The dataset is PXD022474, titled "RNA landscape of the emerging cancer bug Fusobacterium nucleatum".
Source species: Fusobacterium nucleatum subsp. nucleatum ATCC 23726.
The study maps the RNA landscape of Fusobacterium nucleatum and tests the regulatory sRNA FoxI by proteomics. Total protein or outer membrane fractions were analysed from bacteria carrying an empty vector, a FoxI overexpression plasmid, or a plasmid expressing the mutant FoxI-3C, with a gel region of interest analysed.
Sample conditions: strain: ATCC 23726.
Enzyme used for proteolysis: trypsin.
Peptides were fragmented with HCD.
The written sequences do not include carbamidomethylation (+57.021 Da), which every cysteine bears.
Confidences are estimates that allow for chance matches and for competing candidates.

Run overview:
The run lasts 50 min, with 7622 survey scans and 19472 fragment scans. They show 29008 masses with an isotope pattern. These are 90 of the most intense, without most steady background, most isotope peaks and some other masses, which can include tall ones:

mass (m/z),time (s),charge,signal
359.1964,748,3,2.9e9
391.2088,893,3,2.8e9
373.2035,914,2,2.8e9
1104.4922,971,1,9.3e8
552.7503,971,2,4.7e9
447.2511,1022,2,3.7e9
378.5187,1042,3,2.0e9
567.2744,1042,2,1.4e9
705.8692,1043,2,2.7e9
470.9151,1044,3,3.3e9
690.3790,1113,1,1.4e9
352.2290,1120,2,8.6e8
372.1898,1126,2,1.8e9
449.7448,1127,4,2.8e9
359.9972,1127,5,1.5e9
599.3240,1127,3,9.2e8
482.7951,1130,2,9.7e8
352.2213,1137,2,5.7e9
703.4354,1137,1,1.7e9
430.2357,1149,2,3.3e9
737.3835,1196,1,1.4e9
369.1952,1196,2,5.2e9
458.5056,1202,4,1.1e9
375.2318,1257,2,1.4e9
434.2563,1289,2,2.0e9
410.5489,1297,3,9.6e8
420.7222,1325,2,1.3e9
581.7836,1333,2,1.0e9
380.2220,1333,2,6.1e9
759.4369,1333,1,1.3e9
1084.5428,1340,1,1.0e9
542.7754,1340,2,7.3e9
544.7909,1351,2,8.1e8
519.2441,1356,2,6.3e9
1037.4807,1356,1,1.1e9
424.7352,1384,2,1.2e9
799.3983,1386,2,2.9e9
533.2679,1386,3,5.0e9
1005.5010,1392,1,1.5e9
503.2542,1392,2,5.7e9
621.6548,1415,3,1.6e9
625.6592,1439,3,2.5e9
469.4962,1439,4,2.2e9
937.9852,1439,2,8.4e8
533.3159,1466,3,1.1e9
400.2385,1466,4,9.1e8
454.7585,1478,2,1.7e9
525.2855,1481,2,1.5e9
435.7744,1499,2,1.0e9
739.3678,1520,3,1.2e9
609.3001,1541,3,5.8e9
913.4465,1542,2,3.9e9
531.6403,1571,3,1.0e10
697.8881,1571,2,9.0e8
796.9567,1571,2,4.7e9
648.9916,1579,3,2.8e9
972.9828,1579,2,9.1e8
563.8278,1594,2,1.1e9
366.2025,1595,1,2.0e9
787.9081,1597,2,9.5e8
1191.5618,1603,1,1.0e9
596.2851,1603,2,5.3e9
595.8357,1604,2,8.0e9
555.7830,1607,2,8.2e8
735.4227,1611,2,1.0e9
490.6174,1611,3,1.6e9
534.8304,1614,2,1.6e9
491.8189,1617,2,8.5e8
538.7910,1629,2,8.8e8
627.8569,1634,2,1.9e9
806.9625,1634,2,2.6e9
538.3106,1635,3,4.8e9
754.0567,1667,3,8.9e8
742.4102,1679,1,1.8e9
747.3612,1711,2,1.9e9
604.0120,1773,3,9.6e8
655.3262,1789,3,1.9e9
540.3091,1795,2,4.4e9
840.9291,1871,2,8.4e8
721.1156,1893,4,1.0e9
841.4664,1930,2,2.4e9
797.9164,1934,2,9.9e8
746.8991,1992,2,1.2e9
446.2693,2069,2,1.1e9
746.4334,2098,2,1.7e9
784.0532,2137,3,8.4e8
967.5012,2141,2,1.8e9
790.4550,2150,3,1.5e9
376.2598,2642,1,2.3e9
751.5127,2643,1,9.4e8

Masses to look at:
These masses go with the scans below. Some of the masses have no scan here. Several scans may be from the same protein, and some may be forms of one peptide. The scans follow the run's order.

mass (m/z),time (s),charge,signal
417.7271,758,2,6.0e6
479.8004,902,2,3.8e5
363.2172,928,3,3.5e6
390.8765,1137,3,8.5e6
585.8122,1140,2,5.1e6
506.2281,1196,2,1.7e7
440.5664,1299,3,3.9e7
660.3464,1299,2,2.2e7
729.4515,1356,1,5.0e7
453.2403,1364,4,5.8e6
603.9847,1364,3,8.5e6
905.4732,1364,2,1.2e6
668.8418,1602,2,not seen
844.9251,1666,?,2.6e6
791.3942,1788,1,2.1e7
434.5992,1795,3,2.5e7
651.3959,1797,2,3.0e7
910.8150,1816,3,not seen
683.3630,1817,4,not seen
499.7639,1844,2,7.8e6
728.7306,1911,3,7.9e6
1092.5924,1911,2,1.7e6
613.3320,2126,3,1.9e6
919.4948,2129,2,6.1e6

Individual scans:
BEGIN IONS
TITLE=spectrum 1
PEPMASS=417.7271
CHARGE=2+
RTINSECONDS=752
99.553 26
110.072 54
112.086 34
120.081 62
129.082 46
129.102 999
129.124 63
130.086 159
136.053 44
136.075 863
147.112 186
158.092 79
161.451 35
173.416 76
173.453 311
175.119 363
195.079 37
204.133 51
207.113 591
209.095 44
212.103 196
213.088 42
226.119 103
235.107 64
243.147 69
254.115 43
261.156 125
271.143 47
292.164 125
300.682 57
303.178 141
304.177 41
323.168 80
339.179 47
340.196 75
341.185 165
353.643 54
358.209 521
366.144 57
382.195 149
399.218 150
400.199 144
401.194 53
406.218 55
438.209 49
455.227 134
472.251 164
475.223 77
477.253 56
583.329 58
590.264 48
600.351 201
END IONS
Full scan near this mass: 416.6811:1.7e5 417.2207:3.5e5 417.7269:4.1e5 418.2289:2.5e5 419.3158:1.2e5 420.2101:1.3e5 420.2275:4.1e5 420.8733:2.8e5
Top candidate: AYKNPNK (firm, 98%)
Explained peaks: 129.102 = y1-H2O | 130.086 = y1-NH3 | 136.075 = imm. Y | 147.112 = y1 | 207.113 = a2 | 212.103 = internal NP | 235.107 = b2 | 243.147 = y2-H2O | 261.156 = y2 | 292.164 = y5-NH3^2 | 300.682 = y5^2 | 340.196 = y3-H2O | 341.185 = y3-NH3 | 358.209 = y3 | 455.227 = y4-NH3 | 472.251 = y4 | 477.253 = b4 | 583.329 = y5-NH3 | 600.351 = y5

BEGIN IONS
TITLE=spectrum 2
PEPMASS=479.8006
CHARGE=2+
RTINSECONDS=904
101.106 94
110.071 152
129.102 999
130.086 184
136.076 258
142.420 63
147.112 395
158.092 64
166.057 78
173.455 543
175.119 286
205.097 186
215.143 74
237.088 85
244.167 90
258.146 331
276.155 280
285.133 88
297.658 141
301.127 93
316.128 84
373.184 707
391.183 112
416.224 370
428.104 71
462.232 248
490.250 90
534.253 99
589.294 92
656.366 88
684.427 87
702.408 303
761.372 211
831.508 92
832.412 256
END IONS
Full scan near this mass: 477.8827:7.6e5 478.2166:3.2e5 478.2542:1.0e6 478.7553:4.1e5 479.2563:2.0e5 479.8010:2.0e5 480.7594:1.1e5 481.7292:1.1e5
Top candidate: KKLVVDEK (firm, 99%)
Explained peaks: 101.106 = a1 | 129.102 = y1-H2O | 130.086 = y1-NH3 | 147.112 = y1 | 258.146 = y2-H2O | 276.155 = y2 | 391.183 = y3 | 490.250 = y4 | 702.408 = y6

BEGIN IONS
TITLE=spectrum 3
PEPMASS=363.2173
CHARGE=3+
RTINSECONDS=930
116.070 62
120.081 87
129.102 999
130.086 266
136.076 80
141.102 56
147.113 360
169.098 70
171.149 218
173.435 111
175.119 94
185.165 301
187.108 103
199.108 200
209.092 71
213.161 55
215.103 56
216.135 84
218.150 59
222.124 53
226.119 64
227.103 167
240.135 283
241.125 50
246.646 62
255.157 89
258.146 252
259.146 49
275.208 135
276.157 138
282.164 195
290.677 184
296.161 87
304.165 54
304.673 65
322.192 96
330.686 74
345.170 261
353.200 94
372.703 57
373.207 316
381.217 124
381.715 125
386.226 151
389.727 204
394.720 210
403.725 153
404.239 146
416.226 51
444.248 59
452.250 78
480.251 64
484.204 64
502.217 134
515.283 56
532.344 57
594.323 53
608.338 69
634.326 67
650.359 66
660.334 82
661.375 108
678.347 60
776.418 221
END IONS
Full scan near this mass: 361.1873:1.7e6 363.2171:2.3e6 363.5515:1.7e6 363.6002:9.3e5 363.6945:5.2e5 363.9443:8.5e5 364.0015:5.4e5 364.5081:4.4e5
Top candidate: LVVDEKEKK (firm, 99%)
Explained peaks: 129.102 = y1-H2O | 130.086 = y1-NH3 | 147.113 = y1 | 185.165 = a2 | 213.161 = b2 | 275.208 = y2 | 322.192 = y5-H2O^2 | 532.344 = y4 | 661.375 = y5 | 776.418 = y6

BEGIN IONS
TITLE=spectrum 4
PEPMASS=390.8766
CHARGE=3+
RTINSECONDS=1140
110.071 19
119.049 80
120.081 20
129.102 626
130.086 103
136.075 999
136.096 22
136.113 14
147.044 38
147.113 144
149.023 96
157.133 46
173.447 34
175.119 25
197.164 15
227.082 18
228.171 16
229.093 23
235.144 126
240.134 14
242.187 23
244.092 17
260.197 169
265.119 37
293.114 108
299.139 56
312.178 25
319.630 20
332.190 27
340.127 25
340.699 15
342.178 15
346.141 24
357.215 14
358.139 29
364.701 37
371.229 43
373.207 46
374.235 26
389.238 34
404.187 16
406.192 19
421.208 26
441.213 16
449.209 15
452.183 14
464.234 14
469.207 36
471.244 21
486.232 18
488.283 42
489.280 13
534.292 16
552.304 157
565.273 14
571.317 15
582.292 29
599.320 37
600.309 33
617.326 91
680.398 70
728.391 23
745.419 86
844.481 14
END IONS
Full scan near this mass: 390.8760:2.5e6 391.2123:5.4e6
Top candidate: YYVKENNLK (firm, 99%)
Explained peaks: 129.102 = y1-H2O | 130.086 = y1-NH3 | 136.075 = imm. Y | 147.113 = y1 | 228.171 = internal VK | 229.093 = internal NN | 242.187 = y2-H2O | 244.092 = internal EN | 260.197 = y2 | 299.139 = a2 | 342.178 = b5^2 | 357.215 = y3-NH3 | 364.701 = y6-NH3^2 | 373.207 = y6^2 | 374.235 = y3 | 486.232 = internal KENN | 488.283 = y4 | 599.320 = y5-H2O | 600.309 = y5-NH3 | 617.326 = y5 | 728.391 = y6-NH3 | 745.419 = y6 | 844.481 = y7

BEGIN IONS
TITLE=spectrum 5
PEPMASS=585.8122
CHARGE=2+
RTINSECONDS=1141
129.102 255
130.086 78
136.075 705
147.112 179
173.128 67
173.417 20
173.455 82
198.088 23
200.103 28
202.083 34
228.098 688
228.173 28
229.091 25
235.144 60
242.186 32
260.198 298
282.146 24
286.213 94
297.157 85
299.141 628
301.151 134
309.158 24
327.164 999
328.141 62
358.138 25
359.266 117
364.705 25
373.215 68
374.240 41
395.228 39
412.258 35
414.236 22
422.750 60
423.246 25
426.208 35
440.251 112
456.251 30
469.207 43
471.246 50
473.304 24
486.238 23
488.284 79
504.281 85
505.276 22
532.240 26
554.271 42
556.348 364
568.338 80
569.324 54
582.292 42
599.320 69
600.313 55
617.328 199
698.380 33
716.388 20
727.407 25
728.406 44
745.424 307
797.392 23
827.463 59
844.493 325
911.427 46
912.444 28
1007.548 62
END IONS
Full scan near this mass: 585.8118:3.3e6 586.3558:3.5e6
Same neutral mass as scan 4, at another charge and at about the same time. Recurring here: scan 4's y1, y2, y3, y4, y5, y6, y6^2 and y7.
Top candidate: YYVKENNLK (firm, 99%)
Explained peaks: 129.102 = y1-H2O | 130.086 = y1-NH3 | 136.075 = imm. Y | 147.112 = y1 | 228.173 = internal VK | 242.186 = y2-H2O | 260.198 = y2 | 299.141 = a2 | 358.138 = internal ENN | 364.705 = y6-NH3^2 | 373.215 = y6^2 | 374.240 = y3 | 414.236 = y7-NH3^2 | 422.750 = y7^2 | 426.208 = b3 | 488.284 = y4 | 504.281 = y8^2 | 599.320 = y5-H2O | 617.328 = y5 | 727.407 = y6-H2O | 745.424 = y6 | 797.392 = b6 | 827.463 = y7-NH3 | 844.493 = y7 | 911.427 = b7 | 1007.548 = y8

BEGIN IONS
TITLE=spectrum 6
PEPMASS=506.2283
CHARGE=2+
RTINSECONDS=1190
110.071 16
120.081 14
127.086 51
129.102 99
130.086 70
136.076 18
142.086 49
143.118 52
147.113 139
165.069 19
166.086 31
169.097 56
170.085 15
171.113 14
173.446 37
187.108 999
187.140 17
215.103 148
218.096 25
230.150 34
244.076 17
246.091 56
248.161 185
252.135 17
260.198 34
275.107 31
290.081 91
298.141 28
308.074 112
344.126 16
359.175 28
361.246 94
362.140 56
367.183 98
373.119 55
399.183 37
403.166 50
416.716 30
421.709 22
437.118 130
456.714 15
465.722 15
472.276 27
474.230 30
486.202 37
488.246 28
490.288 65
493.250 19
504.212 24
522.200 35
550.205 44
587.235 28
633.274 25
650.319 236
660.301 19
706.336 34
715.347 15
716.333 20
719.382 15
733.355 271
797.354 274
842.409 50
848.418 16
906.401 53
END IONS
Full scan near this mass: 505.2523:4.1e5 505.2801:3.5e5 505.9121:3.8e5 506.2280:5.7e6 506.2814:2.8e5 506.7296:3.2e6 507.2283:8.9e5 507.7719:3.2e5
Top candidate: DVM[Oxidation]CEITK (firm, 99%)
Explained peaks: 129.102 = y1-H2O | 130.086 = y1-NH3 | 147.113 = y1 | 187.108 = a2 | 215.103 = b2 | 230.150 = y2-H2O | 248.161 = y2 | 290.081 = internal CE | 298.141 = b3-CH4SO | 308.074 = internal M[Oxidation]C | 344.126 = b3-H2O | 361.246 = y3 | 362.140 = b3 | 367.183 = y6-CH4SO^2 | 399.183 = y6^2 | 403.166 = internal CEI | 437.118 = internal M[Oxidation]CE | 472.276 = y4-H2O | 474.230 = p-CH4SO^2 | 490.288 = y4 | 504.212 = internal CEIT | 550.205 = internal M[Oxidation]CEI | 650.319 = y5 | 733.355 = y6-CH4SO | 797.354 = y6

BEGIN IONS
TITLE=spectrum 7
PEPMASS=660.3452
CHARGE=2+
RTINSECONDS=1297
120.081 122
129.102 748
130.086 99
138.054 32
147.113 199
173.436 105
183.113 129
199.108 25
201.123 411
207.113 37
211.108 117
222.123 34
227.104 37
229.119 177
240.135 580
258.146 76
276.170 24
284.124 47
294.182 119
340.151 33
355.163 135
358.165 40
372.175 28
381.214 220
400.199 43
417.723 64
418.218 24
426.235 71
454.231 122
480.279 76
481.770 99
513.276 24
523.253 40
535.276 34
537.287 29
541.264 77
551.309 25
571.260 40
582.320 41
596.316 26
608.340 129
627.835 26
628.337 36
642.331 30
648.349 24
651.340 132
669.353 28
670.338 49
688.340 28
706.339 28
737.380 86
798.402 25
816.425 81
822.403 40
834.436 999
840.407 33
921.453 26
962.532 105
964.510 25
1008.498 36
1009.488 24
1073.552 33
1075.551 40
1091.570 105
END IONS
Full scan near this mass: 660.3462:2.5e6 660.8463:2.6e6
Top candidate: EVEKPEGAVSFK (firm, 99%)
Explained peaks: 120.081 = imm. F | 129.102 = y1-H2O | 130.086 = y1-NH3 | 147.113 = y1 | 199.108 = internal PE-CO | 201.123 = a2 | 211.108 = b2-H2O | 227.104 = internal PE | 229.119 = b2 | 240.135 = internal EK-H2O | 258.146 = internal EK | 276.170 = y2-H2O | 284.124 = internal PEG | 294.182 = y2 | 340.151 = b3-H2O | 355.163 = internal PEGA | 358.165 = b3 | 381.214 = y3 | 417.723 = y8^2 | 454.231 = internal PEGAV | 480.279 = y4 | 481.770 = y9^2 | 537.287 = y10-H2O^2 | 541.264 = internal PEGAVS | 608.340 = y6 | 651.340 = p-H2O^2 | 737.380 = y7 | 816.425 = y8-H2O | 822.403 = b8-H2O | 834.436 = y8 | 840.407 = b8 | 962.532 = y9 | 1008.498 = b10-H2O | 1009.488 = b10-NH3 | 1073.552 = y10-H2O | 1091.570 = y10

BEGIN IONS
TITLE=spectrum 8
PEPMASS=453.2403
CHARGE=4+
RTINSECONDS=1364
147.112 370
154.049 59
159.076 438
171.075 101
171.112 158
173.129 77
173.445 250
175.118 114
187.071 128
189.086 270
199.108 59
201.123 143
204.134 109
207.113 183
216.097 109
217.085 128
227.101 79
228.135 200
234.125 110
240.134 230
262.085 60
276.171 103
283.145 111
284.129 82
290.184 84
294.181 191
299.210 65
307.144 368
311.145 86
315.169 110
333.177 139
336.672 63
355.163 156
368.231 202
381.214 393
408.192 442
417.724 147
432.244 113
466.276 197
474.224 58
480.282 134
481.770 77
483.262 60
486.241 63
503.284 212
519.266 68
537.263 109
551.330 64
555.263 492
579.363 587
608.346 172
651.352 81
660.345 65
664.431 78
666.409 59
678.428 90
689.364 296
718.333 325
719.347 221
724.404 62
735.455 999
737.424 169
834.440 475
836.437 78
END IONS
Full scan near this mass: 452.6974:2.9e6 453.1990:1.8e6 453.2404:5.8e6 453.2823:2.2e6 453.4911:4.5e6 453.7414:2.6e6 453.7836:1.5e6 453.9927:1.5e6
Relative to scan 7, this peptide measures about 490.26 Da heavier. Shared peaks include scan 7's y1, y2, y3, y4, y6, y8, y8^2 and y9^2.
Top candidate: TNFKEVEKPEGAVSFK (firm, 99%)
Explained peaks: 147.112 = y1 | 216.097 = b2 | 276.171 = y2-H2O | 294.181 = y2 | 315.169 = internal GAVS | 355.163 = internal PEGA | 381.214 = y3 | 417.724 = y8^2 | 480.282 = y4 | 481.770 = y9^2 | 483.262 = y13^3 | 551.330 = y5 | 608.346 = y6 | 651.352 = y12-H2O^2 | 660.345 = y12^2 | 724.404 = y13^2 | 834.440 = y8
Another precursor seems to contribute: GIGVLYKR (2+, m/z 453.28): 171.112 = b2 | 175.118 = y1 | 228.135 = b3 | 466.276 = y3 | 579.363 = y4 | 678.428 = y5 | 735.455 = y6

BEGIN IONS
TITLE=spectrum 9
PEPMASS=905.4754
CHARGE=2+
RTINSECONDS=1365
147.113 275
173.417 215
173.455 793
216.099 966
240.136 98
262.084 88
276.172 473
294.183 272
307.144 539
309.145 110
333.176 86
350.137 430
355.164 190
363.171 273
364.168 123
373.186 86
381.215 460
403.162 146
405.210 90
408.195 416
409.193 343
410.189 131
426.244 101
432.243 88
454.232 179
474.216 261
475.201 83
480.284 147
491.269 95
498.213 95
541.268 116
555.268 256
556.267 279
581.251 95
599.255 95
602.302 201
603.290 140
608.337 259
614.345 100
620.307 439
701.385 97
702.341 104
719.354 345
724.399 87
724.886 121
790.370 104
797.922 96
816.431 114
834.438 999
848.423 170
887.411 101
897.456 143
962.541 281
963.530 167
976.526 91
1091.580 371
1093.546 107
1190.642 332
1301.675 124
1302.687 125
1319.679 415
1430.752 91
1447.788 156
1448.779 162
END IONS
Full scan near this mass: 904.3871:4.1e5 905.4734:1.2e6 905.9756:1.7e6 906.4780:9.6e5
Same neutral mass as scan 8, at another charge and at about the same time. The peaks in common include that scan's b2, y1, y2, y3, y4, y6, y8 and y13^2.
Top candidate: TNFKEVEKPEGAVSFK (firm, 99%)
Explained peaks: 147.113 = y1 | 216.099 = b2 | 276.172 = y2-H2O | 294.183 = y2 | 355.164 = internal PEGA | 363.171 = b3 | 381.215 = y3 | 454.232 = internal PEGAV | 480.284 = y4 | 491.269 = b4 | 541.268 = internal PEGAVS | 602.302 = b5-H2O | 603.290 = b5-NH3 | 608.337 = y6 | 620.307 = b5 | 702.341 = b6-NH3 | 724.399 = y13^2 | 797.922 = y14^2 | 816.431 = y8-H2O | 834.438 = y8 | 848.423 = b7 | 962.541 = y9 | 976.526 = b8 | 1091.580 = y10 | 1190.642 = y11 | 1301.675 = y12-H2O | 1302.687 = y12-NH3 | 1319.679 = y12 | 1430.752 = y13-NH3 | 1447.788 = y13 | 1448.779 = y13 isotope

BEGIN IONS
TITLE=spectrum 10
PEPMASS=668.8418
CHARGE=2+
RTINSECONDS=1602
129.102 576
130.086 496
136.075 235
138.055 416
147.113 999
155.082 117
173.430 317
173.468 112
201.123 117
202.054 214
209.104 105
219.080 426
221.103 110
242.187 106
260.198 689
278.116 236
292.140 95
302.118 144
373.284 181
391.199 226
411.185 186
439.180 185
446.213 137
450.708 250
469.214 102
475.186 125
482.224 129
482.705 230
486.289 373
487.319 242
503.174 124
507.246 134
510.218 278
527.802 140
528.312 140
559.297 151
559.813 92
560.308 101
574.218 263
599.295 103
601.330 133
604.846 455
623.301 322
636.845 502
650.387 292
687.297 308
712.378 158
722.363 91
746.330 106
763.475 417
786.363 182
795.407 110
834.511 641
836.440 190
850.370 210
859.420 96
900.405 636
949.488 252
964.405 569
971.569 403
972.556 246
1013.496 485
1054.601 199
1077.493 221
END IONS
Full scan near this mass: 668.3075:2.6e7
Top candidate: AM[Oxidation]M[Oxidation]HALYNLLK (firm, 99%)
Explained peaks: 129.102 = y1-H2O | 130.086 = y1-NH3 | 136.075 = imm. Y | 147.113 = y1 | 155.082 = b2-CH4SO | 209.104 = internal HA | 219.080 = b2 | 242.187 = y2-H2O | 260.198 = y2 | 278.116 = internal YN | 302.118 = b3-CH4SO | 373.284 = y3 | 391.199 = internal LYN | 439.180 = b4-CH4SO | 482.705 = b8^2 | 486.289 = y8^2 | 487.319 = y4 | 503.174 = b4 | 510.218 = b5-CH4SO | 559.813 = y9^2 | 574.218 = b5 | 623.301 = b6-CH4SO | 636.845 = p-CH4SO^2 | 650.387 = y5 | 687.297 = b6 | 763.475 = y6 | 786.363 = b7-CH4SO | 834.511 = y7 | 850.370 = b7 | 900.405 = b8-CH4SO | 964.405 = b8 | 971.569 = y8 | 1013.496 = b9-CH4SO | 1054.601 = y9-CH4SO | 1077.493 = b9

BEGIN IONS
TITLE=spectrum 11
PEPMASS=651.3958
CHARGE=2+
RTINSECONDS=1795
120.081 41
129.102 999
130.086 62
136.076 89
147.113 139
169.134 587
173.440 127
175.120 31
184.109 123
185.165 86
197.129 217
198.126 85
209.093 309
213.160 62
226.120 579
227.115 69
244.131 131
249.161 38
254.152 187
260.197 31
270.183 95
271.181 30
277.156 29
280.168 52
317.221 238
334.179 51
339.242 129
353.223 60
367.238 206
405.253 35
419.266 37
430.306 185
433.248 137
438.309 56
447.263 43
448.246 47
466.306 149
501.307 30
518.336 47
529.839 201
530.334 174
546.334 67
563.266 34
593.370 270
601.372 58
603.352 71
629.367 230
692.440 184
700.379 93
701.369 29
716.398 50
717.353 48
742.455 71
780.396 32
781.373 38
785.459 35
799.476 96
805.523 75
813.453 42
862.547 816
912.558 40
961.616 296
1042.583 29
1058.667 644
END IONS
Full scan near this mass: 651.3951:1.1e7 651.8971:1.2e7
Top candidate: DKPVGLVYIGIK (firm, 99%)
Explained peaks: 129.102 = y1-H2O | 130.086 = y1-NH3 | 136.076 = imm. Y | 147.113 = y1 | 169.134 = internal PV-CO | 185.165 = internal LV-CO | 197.129 = internal PV | 213.160 = internal LV | 226.120 = b2-H2O | 244.131 = b2 | 249.161 = internal YI-CO | 254.152 = internal PVG | 260.197 = y2 | 270.183 = internal VGL | 277.156 = internal YI | 317.221 = y3 | 334.179 = internal YIG | 367.238 = internal PVGL | 430.306 = y4 | 433.248 = internal GLVY | 447.263 = internal YIGI | 466.306 = internal PVGLV | 529.839 = y10^2 | 593.370 = y5 | 629.367 = internal PVGLVY | 692.440 = y6 | 805.523 = y7 | 862.547 = y8 | 961.616 = y9 | 1058.667 = y10

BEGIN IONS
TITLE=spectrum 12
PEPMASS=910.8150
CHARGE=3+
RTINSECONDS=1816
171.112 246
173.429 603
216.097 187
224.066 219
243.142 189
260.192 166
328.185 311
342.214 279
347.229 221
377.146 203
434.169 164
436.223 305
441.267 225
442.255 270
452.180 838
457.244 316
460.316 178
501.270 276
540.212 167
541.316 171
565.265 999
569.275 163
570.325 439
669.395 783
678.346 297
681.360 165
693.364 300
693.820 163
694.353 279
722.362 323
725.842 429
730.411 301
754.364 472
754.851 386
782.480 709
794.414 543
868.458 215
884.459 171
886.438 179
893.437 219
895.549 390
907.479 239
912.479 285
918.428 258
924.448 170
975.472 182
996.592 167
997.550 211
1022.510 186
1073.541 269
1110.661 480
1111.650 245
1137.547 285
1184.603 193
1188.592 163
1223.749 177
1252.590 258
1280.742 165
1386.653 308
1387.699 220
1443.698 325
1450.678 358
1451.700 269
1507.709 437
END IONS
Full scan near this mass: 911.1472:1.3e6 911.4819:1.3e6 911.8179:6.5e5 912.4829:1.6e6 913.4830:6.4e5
Top candidate: KNVDLVILTGGLGPTDDDITKEAM[Oxidation]AK (firm, 99%)
Explained peaks: 171.112 = internal GL | 216.097 = internal TGG | 243.142 = b2 | 328.185 = internal VDL | 342.214 = b3 | 436.223 = y4 | 457.244 = b4 | 501.270 = y5-CH4SO | 565.265 = y5 | 569.275 = y10^2 | 570.325 = b5 | 669.395 = b6 | 693.364 = y6 | 725.842 = y13^2 | 730.411 = y7-CH4SO | 754.364 = y14^2 | 782.480 = b7 | 794.414 = y7 | 886.438 = y18-CH4SO^2 | 895.549 = b8 | 907.479 = y8 | 912.479 = b18^2 | 918.428 = y18^2 | 996.592 = b9 | 1022.510 = y9 | 1110.661 = b11 | 1137.547 = y10 | 1223.749 = b12 | 1252.590 = y11 | 1280.742 = b13 | 1443.698 = y14-CH4SO | 1450.678 = y13 | 1507.709 = y14

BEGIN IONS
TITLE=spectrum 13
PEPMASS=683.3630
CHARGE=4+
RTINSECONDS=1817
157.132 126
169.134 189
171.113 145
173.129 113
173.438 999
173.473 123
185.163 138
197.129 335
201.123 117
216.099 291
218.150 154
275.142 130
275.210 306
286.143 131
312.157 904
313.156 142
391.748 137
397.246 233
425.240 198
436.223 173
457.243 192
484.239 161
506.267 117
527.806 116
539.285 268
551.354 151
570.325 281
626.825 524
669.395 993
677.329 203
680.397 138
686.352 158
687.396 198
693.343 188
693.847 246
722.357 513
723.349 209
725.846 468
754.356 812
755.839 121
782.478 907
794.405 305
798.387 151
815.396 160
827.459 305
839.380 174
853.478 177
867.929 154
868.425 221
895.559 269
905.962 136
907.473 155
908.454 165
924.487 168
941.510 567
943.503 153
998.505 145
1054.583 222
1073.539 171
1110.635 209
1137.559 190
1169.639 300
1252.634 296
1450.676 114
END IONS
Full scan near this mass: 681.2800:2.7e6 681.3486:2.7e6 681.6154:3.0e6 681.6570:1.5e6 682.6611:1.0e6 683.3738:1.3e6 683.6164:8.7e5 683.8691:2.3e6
The same neutral mass as scan 12, at another charge and at about the same time. The peaks in common include scan 12's b7, b8, y4, y7, y10, y13, y13^2 and y14^2.
Top candidate: KNVDLVILTGGLGPTDDDITKEAM[Oxidation]AK (firm, 99%)
Explained peaks: 201.123 = y2-NH3 | 216.099 = internal TGG | 218.150 = y2 | 391.748 = b7^2 | 436.223 = y4 | 457.243 = b4 | 484.239 = y13^3 | 570.325 = b5 | 669.395 = b6 | 680.397 = b14-H2O^2 | 693.847 = y13-CH4SO^2 | 722.357 = y14-CH4SO^2 | 725.846 = y13^2 | 754.356 = y14^2 | 782.478 = b7 | 794.405 = y7 | 867.929 = y17^2 | 868.425 = y17^2 isotope | 895.559 = b8 | 1110.635 = b11 | 1137.559 = y10 | 1450.676 = y13

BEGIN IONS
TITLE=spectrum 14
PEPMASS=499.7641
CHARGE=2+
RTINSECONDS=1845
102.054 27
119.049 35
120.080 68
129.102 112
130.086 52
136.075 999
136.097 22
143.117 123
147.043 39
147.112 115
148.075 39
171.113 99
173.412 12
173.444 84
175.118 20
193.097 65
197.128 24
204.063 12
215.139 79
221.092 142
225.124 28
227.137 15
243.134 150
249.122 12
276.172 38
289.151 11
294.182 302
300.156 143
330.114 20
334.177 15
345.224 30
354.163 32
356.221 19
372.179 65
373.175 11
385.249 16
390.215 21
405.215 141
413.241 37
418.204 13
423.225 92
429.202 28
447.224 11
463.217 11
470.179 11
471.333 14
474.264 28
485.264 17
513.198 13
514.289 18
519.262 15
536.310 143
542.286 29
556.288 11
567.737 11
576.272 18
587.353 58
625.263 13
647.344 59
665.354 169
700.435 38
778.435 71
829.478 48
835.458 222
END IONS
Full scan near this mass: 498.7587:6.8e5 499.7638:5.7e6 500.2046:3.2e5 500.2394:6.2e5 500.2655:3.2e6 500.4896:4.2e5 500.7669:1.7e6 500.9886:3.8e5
Top candidate: YGIEIEFK (firm, 99%)
Explained peaks: 102.054 = imm. E | 120.080 = imm. F | 129.102 = y1-H2O | 130.086 = y1-NH3 | 136.075 = imm. Y | 143.117 = internal GI-CO | 147.112 = y1 | 171.113 = internal GI | 193.097 = a2 | 215.139 = internal IE-CO | 221.092 = b2 | 225.124 = internal IE-H2O | 243.134 = internal IE | 276.172 = y2-H2O | 294.182 = y2 | 300.156 = internal GIE | 334.177 = b3 | 356.221 = internal IEI | 372.179 = internal EIE | 405.215 = y3-H2O | 413.241 = internal GIEI | 423.225 = y3 | 463.217 = b4 | 485.264 = internal IEIE | 536.310 = y4 | 647.344 = y5-H2O | 665.354 = y5 | 778.435 = y6 | 835.458 = y7

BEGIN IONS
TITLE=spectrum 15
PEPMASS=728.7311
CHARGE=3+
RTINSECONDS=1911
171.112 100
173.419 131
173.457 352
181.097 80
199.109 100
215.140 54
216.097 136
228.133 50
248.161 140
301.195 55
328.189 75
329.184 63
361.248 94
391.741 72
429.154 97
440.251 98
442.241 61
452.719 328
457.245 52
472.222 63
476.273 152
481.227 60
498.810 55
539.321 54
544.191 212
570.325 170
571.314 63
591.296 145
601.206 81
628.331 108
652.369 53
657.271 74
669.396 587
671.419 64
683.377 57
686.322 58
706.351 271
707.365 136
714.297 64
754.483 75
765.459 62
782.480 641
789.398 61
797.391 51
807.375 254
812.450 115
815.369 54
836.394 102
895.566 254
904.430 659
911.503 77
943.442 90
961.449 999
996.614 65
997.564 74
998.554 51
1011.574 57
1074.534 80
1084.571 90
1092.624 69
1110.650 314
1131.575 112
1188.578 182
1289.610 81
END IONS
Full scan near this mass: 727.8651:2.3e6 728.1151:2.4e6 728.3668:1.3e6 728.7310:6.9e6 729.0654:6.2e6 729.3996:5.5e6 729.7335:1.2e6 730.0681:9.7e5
Relative to scan 13, the neutral mass is about 546.25 Da lighter. Shared peaks include that scan's b4, b5, b6, b7, b7^2, b8 and b11. Moved by the same mass, divided by the ion's charge: scan 13's y7 to 248.161 (y2 here), y10 to 591.296 (y5 here), y13 to 904.430 (y8 here), y13^2 to 452.719 (y8^2 here), y14^2 to 481.227 (y9^2 here).
Top candidate: KNVDLVILTGGLGPTDDDITK (firm, 99%)
Explained peaks: 171.112 = internal GL | 181.097 = internal PT-H2O | 199.109 = internal PT | 215.140 = internal LT | 216.097 = internal TGG | 228.133 = internal GGL | 248.161 = y2 | 328.189 = internal VDL | 329.184 = internal LTGG | 361.248 = y3 | 391.741 = b7^2 | 452.719 = y8^2 | 457.245 = b4 | 472.222 = y9-H2O^2 | 476.273 = y4 | 481.227 = y9^2 | 498.810 = b9^2 | 544.191 = internal PTDDD | 570.325 = b5 | 591.296 = y5 | 652.369 = b6-NH3 | 657.271 = internal PTDDDI | 669.396 = b6 | 754.483 = a7 | 765.459 = b7-NH3 | 782.480 = b7 | 807.375 = y7 | 895.566 = b8 | 904.430 = y8 | 943.442 = y9-H2O | 961.449 = y9 | 996.614 = b9 | 1074.534 = y10 | 1110.650 = b11 | 1188.578 = y12 | 1289.610 = y13

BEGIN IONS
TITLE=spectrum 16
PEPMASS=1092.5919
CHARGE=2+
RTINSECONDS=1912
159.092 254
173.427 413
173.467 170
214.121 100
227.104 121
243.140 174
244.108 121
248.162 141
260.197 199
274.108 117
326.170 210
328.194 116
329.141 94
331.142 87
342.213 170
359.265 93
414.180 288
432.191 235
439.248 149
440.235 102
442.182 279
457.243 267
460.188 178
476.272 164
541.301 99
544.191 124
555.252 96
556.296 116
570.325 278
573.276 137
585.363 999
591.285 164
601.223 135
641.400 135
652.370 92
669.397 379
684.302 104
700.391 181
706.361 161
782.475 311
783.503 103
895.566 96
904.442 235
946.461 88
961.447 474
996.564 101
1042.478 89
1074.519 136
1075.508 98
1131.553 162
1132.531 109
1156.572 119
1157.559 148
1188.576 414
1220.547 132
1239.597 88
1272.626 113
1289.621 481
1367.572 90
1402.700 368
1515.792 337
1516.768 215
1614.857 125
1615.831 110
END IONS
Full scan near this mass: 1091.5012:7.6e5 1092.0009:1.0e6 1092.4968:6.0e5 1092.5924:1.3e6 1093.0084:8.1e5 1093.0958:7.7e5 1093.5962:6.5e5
The same neutral mass as scan 15, at another charge and at about the same time. Shared peaks include that scan's b7, b8, y2, y4, y9, y10, y12 and y13.
Top candidate: KNVDLVILTGGLGPTDDDITK (firm, 99%)
Explained peaks: 248.162 = y2 | 342.213 = b3 | 457.243 = b4 | 476.272 = y4 | 544.191 = internal PTDDD | 570.325 = b5 | 641.400 = a6 | 652.370 = b6-NH3 | 669.397 = b6 | 782.475 = b7 | 895.566 = b8 | 961.447 = y9 | 1074.519 = y10 | 1131.553 = y11 | 1188.576 = y12 | 1289.621 = y13 | 1402.700 = y14 | 1515.792 = y15 | 1614.857 = y16

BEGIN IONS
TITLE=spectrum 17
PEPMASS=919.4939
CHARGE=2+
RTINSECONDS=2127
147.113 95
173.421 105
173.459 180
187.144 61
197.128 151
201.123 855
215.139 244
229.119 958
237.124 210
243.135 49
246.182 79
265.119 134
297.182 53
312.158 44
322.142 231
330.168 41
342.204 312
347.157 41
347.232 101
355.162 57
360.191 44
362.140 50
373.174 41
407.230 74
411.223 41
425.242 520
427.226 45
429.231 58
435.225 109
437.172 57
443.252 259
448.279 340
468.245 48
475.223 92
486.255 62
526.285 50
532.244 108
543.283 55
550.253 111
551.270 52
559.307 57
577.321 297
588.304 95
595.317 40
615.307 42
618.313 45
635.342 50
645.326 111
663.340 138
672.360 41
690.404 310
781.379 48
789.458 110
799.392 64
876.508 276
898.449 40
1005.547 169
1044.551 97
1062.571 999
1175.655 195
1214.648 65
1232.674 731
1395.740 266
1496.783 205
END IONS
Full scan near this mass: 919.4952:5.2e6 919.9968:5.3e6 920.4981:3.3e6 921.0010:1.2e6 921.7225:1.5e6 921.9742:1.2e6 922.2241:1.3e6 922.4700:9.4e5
Top candidate: DIITYGIGESVLETTVK (firm, 99%)
Explained peaks: 147.113 = y1 | 187.144 = internal IT-CO | 197.128 = internal IT-H2O | 201.123 = a2 | 215.139 = internal IT | 229.119 = b2 | 237.124 = internal TY-CO | 243.135 = internal LE | 246.182 = y2 | 265.119 = internal TY | 322.142 = internal TYG | 342.204 = b3 | 347.232 = y3 | 373.174 = internal GESV | 425.242 = b4-H2O | 435.225 = internal ITYG | 443.252 = b4 | 448.279 = y4 | 559.307 = y5-H2O | 577.321 = y5 | 588.304 = b5-H2O | 635.342 = a6 | 645.326 = b6-H2O | 663.340 = b6 | 690.404 = y6 | 876.508 = y8 | 1005.547 = y9 | 1044.551 = y10-H2O | 1062.571 = y10 | 1175.655 = y11 | 1232.674 = y12 | 1395.740 = y13 | 1496.783 = y14

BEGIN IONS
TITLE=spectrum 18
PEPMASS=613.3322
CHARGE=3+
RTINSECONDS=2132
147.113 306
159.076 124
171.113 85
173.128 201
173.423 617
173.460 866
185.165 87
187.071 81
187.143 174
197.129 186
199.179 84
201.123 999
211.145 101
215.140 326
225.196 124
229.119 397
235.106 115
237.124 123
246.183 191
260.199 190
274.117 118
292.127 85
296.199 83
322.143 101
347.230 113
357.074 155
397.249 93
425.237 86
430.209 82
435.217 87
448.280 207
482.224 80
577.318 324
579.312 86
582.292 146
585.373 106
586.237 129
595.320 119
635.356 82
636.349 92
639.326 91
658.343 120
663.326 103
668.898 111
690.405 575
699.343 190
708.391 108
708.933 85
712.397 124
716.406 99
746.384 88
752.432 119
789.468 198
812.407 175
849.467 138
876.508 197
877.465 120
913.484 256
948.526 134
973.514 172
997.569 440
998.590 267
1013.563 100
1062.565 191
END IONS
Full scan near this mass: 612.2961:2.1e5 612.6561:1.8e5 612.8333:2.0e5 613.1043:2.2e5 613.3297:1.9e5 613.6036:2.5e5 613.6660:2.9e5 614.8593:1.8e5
Same neutral mass as scan 17, in a different charge state and at about the same time. The peaks in common include scan 17's y1, y2, y3, y4, y5, y6, y8 and y10.
Top candidate: DIITYGIGESVLETTVK (firm, 99%)
Explained peaks: 147.113 = y1 | 201.123 = a2 | 229.119 = b2 | 246.183 = y2 | 322.143 = internal TYG | 347.230 = y3 | 425.237 = b4-H2O | 448.280 = y4 | 577.318 = y5 | 663.326 = b6 | 690.405 = y6 | 789.468 = y7 | 876.508 = y8 | 1062.565 = y10

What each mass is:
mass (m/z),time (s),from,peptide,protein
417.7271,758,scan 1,AYKNPNK,FN1929
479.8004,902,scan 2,KKLVVDEK,FN1929
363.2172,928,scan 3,LVVDEKEKK,FN1929
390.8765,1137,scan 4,YYVKENNLK,FN1929
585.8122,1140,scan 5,YYVKENNLK,FN1929
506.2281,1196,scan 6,DVM[Oxidation]CEITK,a variant or close relative of FN1929
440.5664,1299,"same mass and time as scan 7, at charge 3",EVEKPEGAVSFK,FN1929
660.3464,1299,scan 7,EVEKPEGAVSFK,FN1929
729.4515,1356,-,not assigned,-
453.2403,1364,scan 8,TNFKEVEKPEGAVSFK,FN1929
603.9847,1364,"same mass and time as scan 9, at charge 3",TNFKEVEKPEGAVSFK,FN1929
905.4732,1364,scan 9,TNFKEVEKPEGAVSFK,FN1929
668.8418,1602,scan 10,AM[Oxidation]M[Oxidation]HALYNLLK,FN1929
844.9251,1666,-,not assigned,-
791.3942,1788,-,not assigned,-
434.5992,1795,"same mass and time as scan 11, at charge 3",DKPVGLVYIGIK,FN1929
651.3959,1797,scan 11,DKPVGLVYIGIK,FN1929
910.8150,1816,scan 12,KNVDLVILTGGLGPTDDDITKEAM[Oxidation]AK,FN1929
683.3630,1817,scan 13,KNVDLVILTGGLGPTDDDITKEAM[Oxidation]AK,FN1929
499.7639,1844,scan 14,YGIEIEFK,FN1929
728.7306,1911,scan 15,KNVDLVILTGGLGPTDDDITK,FN1929
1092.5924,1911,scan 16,KNVDLVILTGGLGPTDDDITK,FN1929
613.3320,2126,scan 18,DIITYGIGESVLETTVK,FN1929
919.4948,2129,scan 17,DIITYGIGESVLETTVK,FN1929

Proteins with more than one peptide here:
- Scans 1, 2, 3, 4, 5, 6, 7, 8, 9, 10, 11, 12, 13, 14, 15, 16, 17 and 18: 13 peptides of CinA-like protein (FN1929, Q8RHR9) or of its close relatives.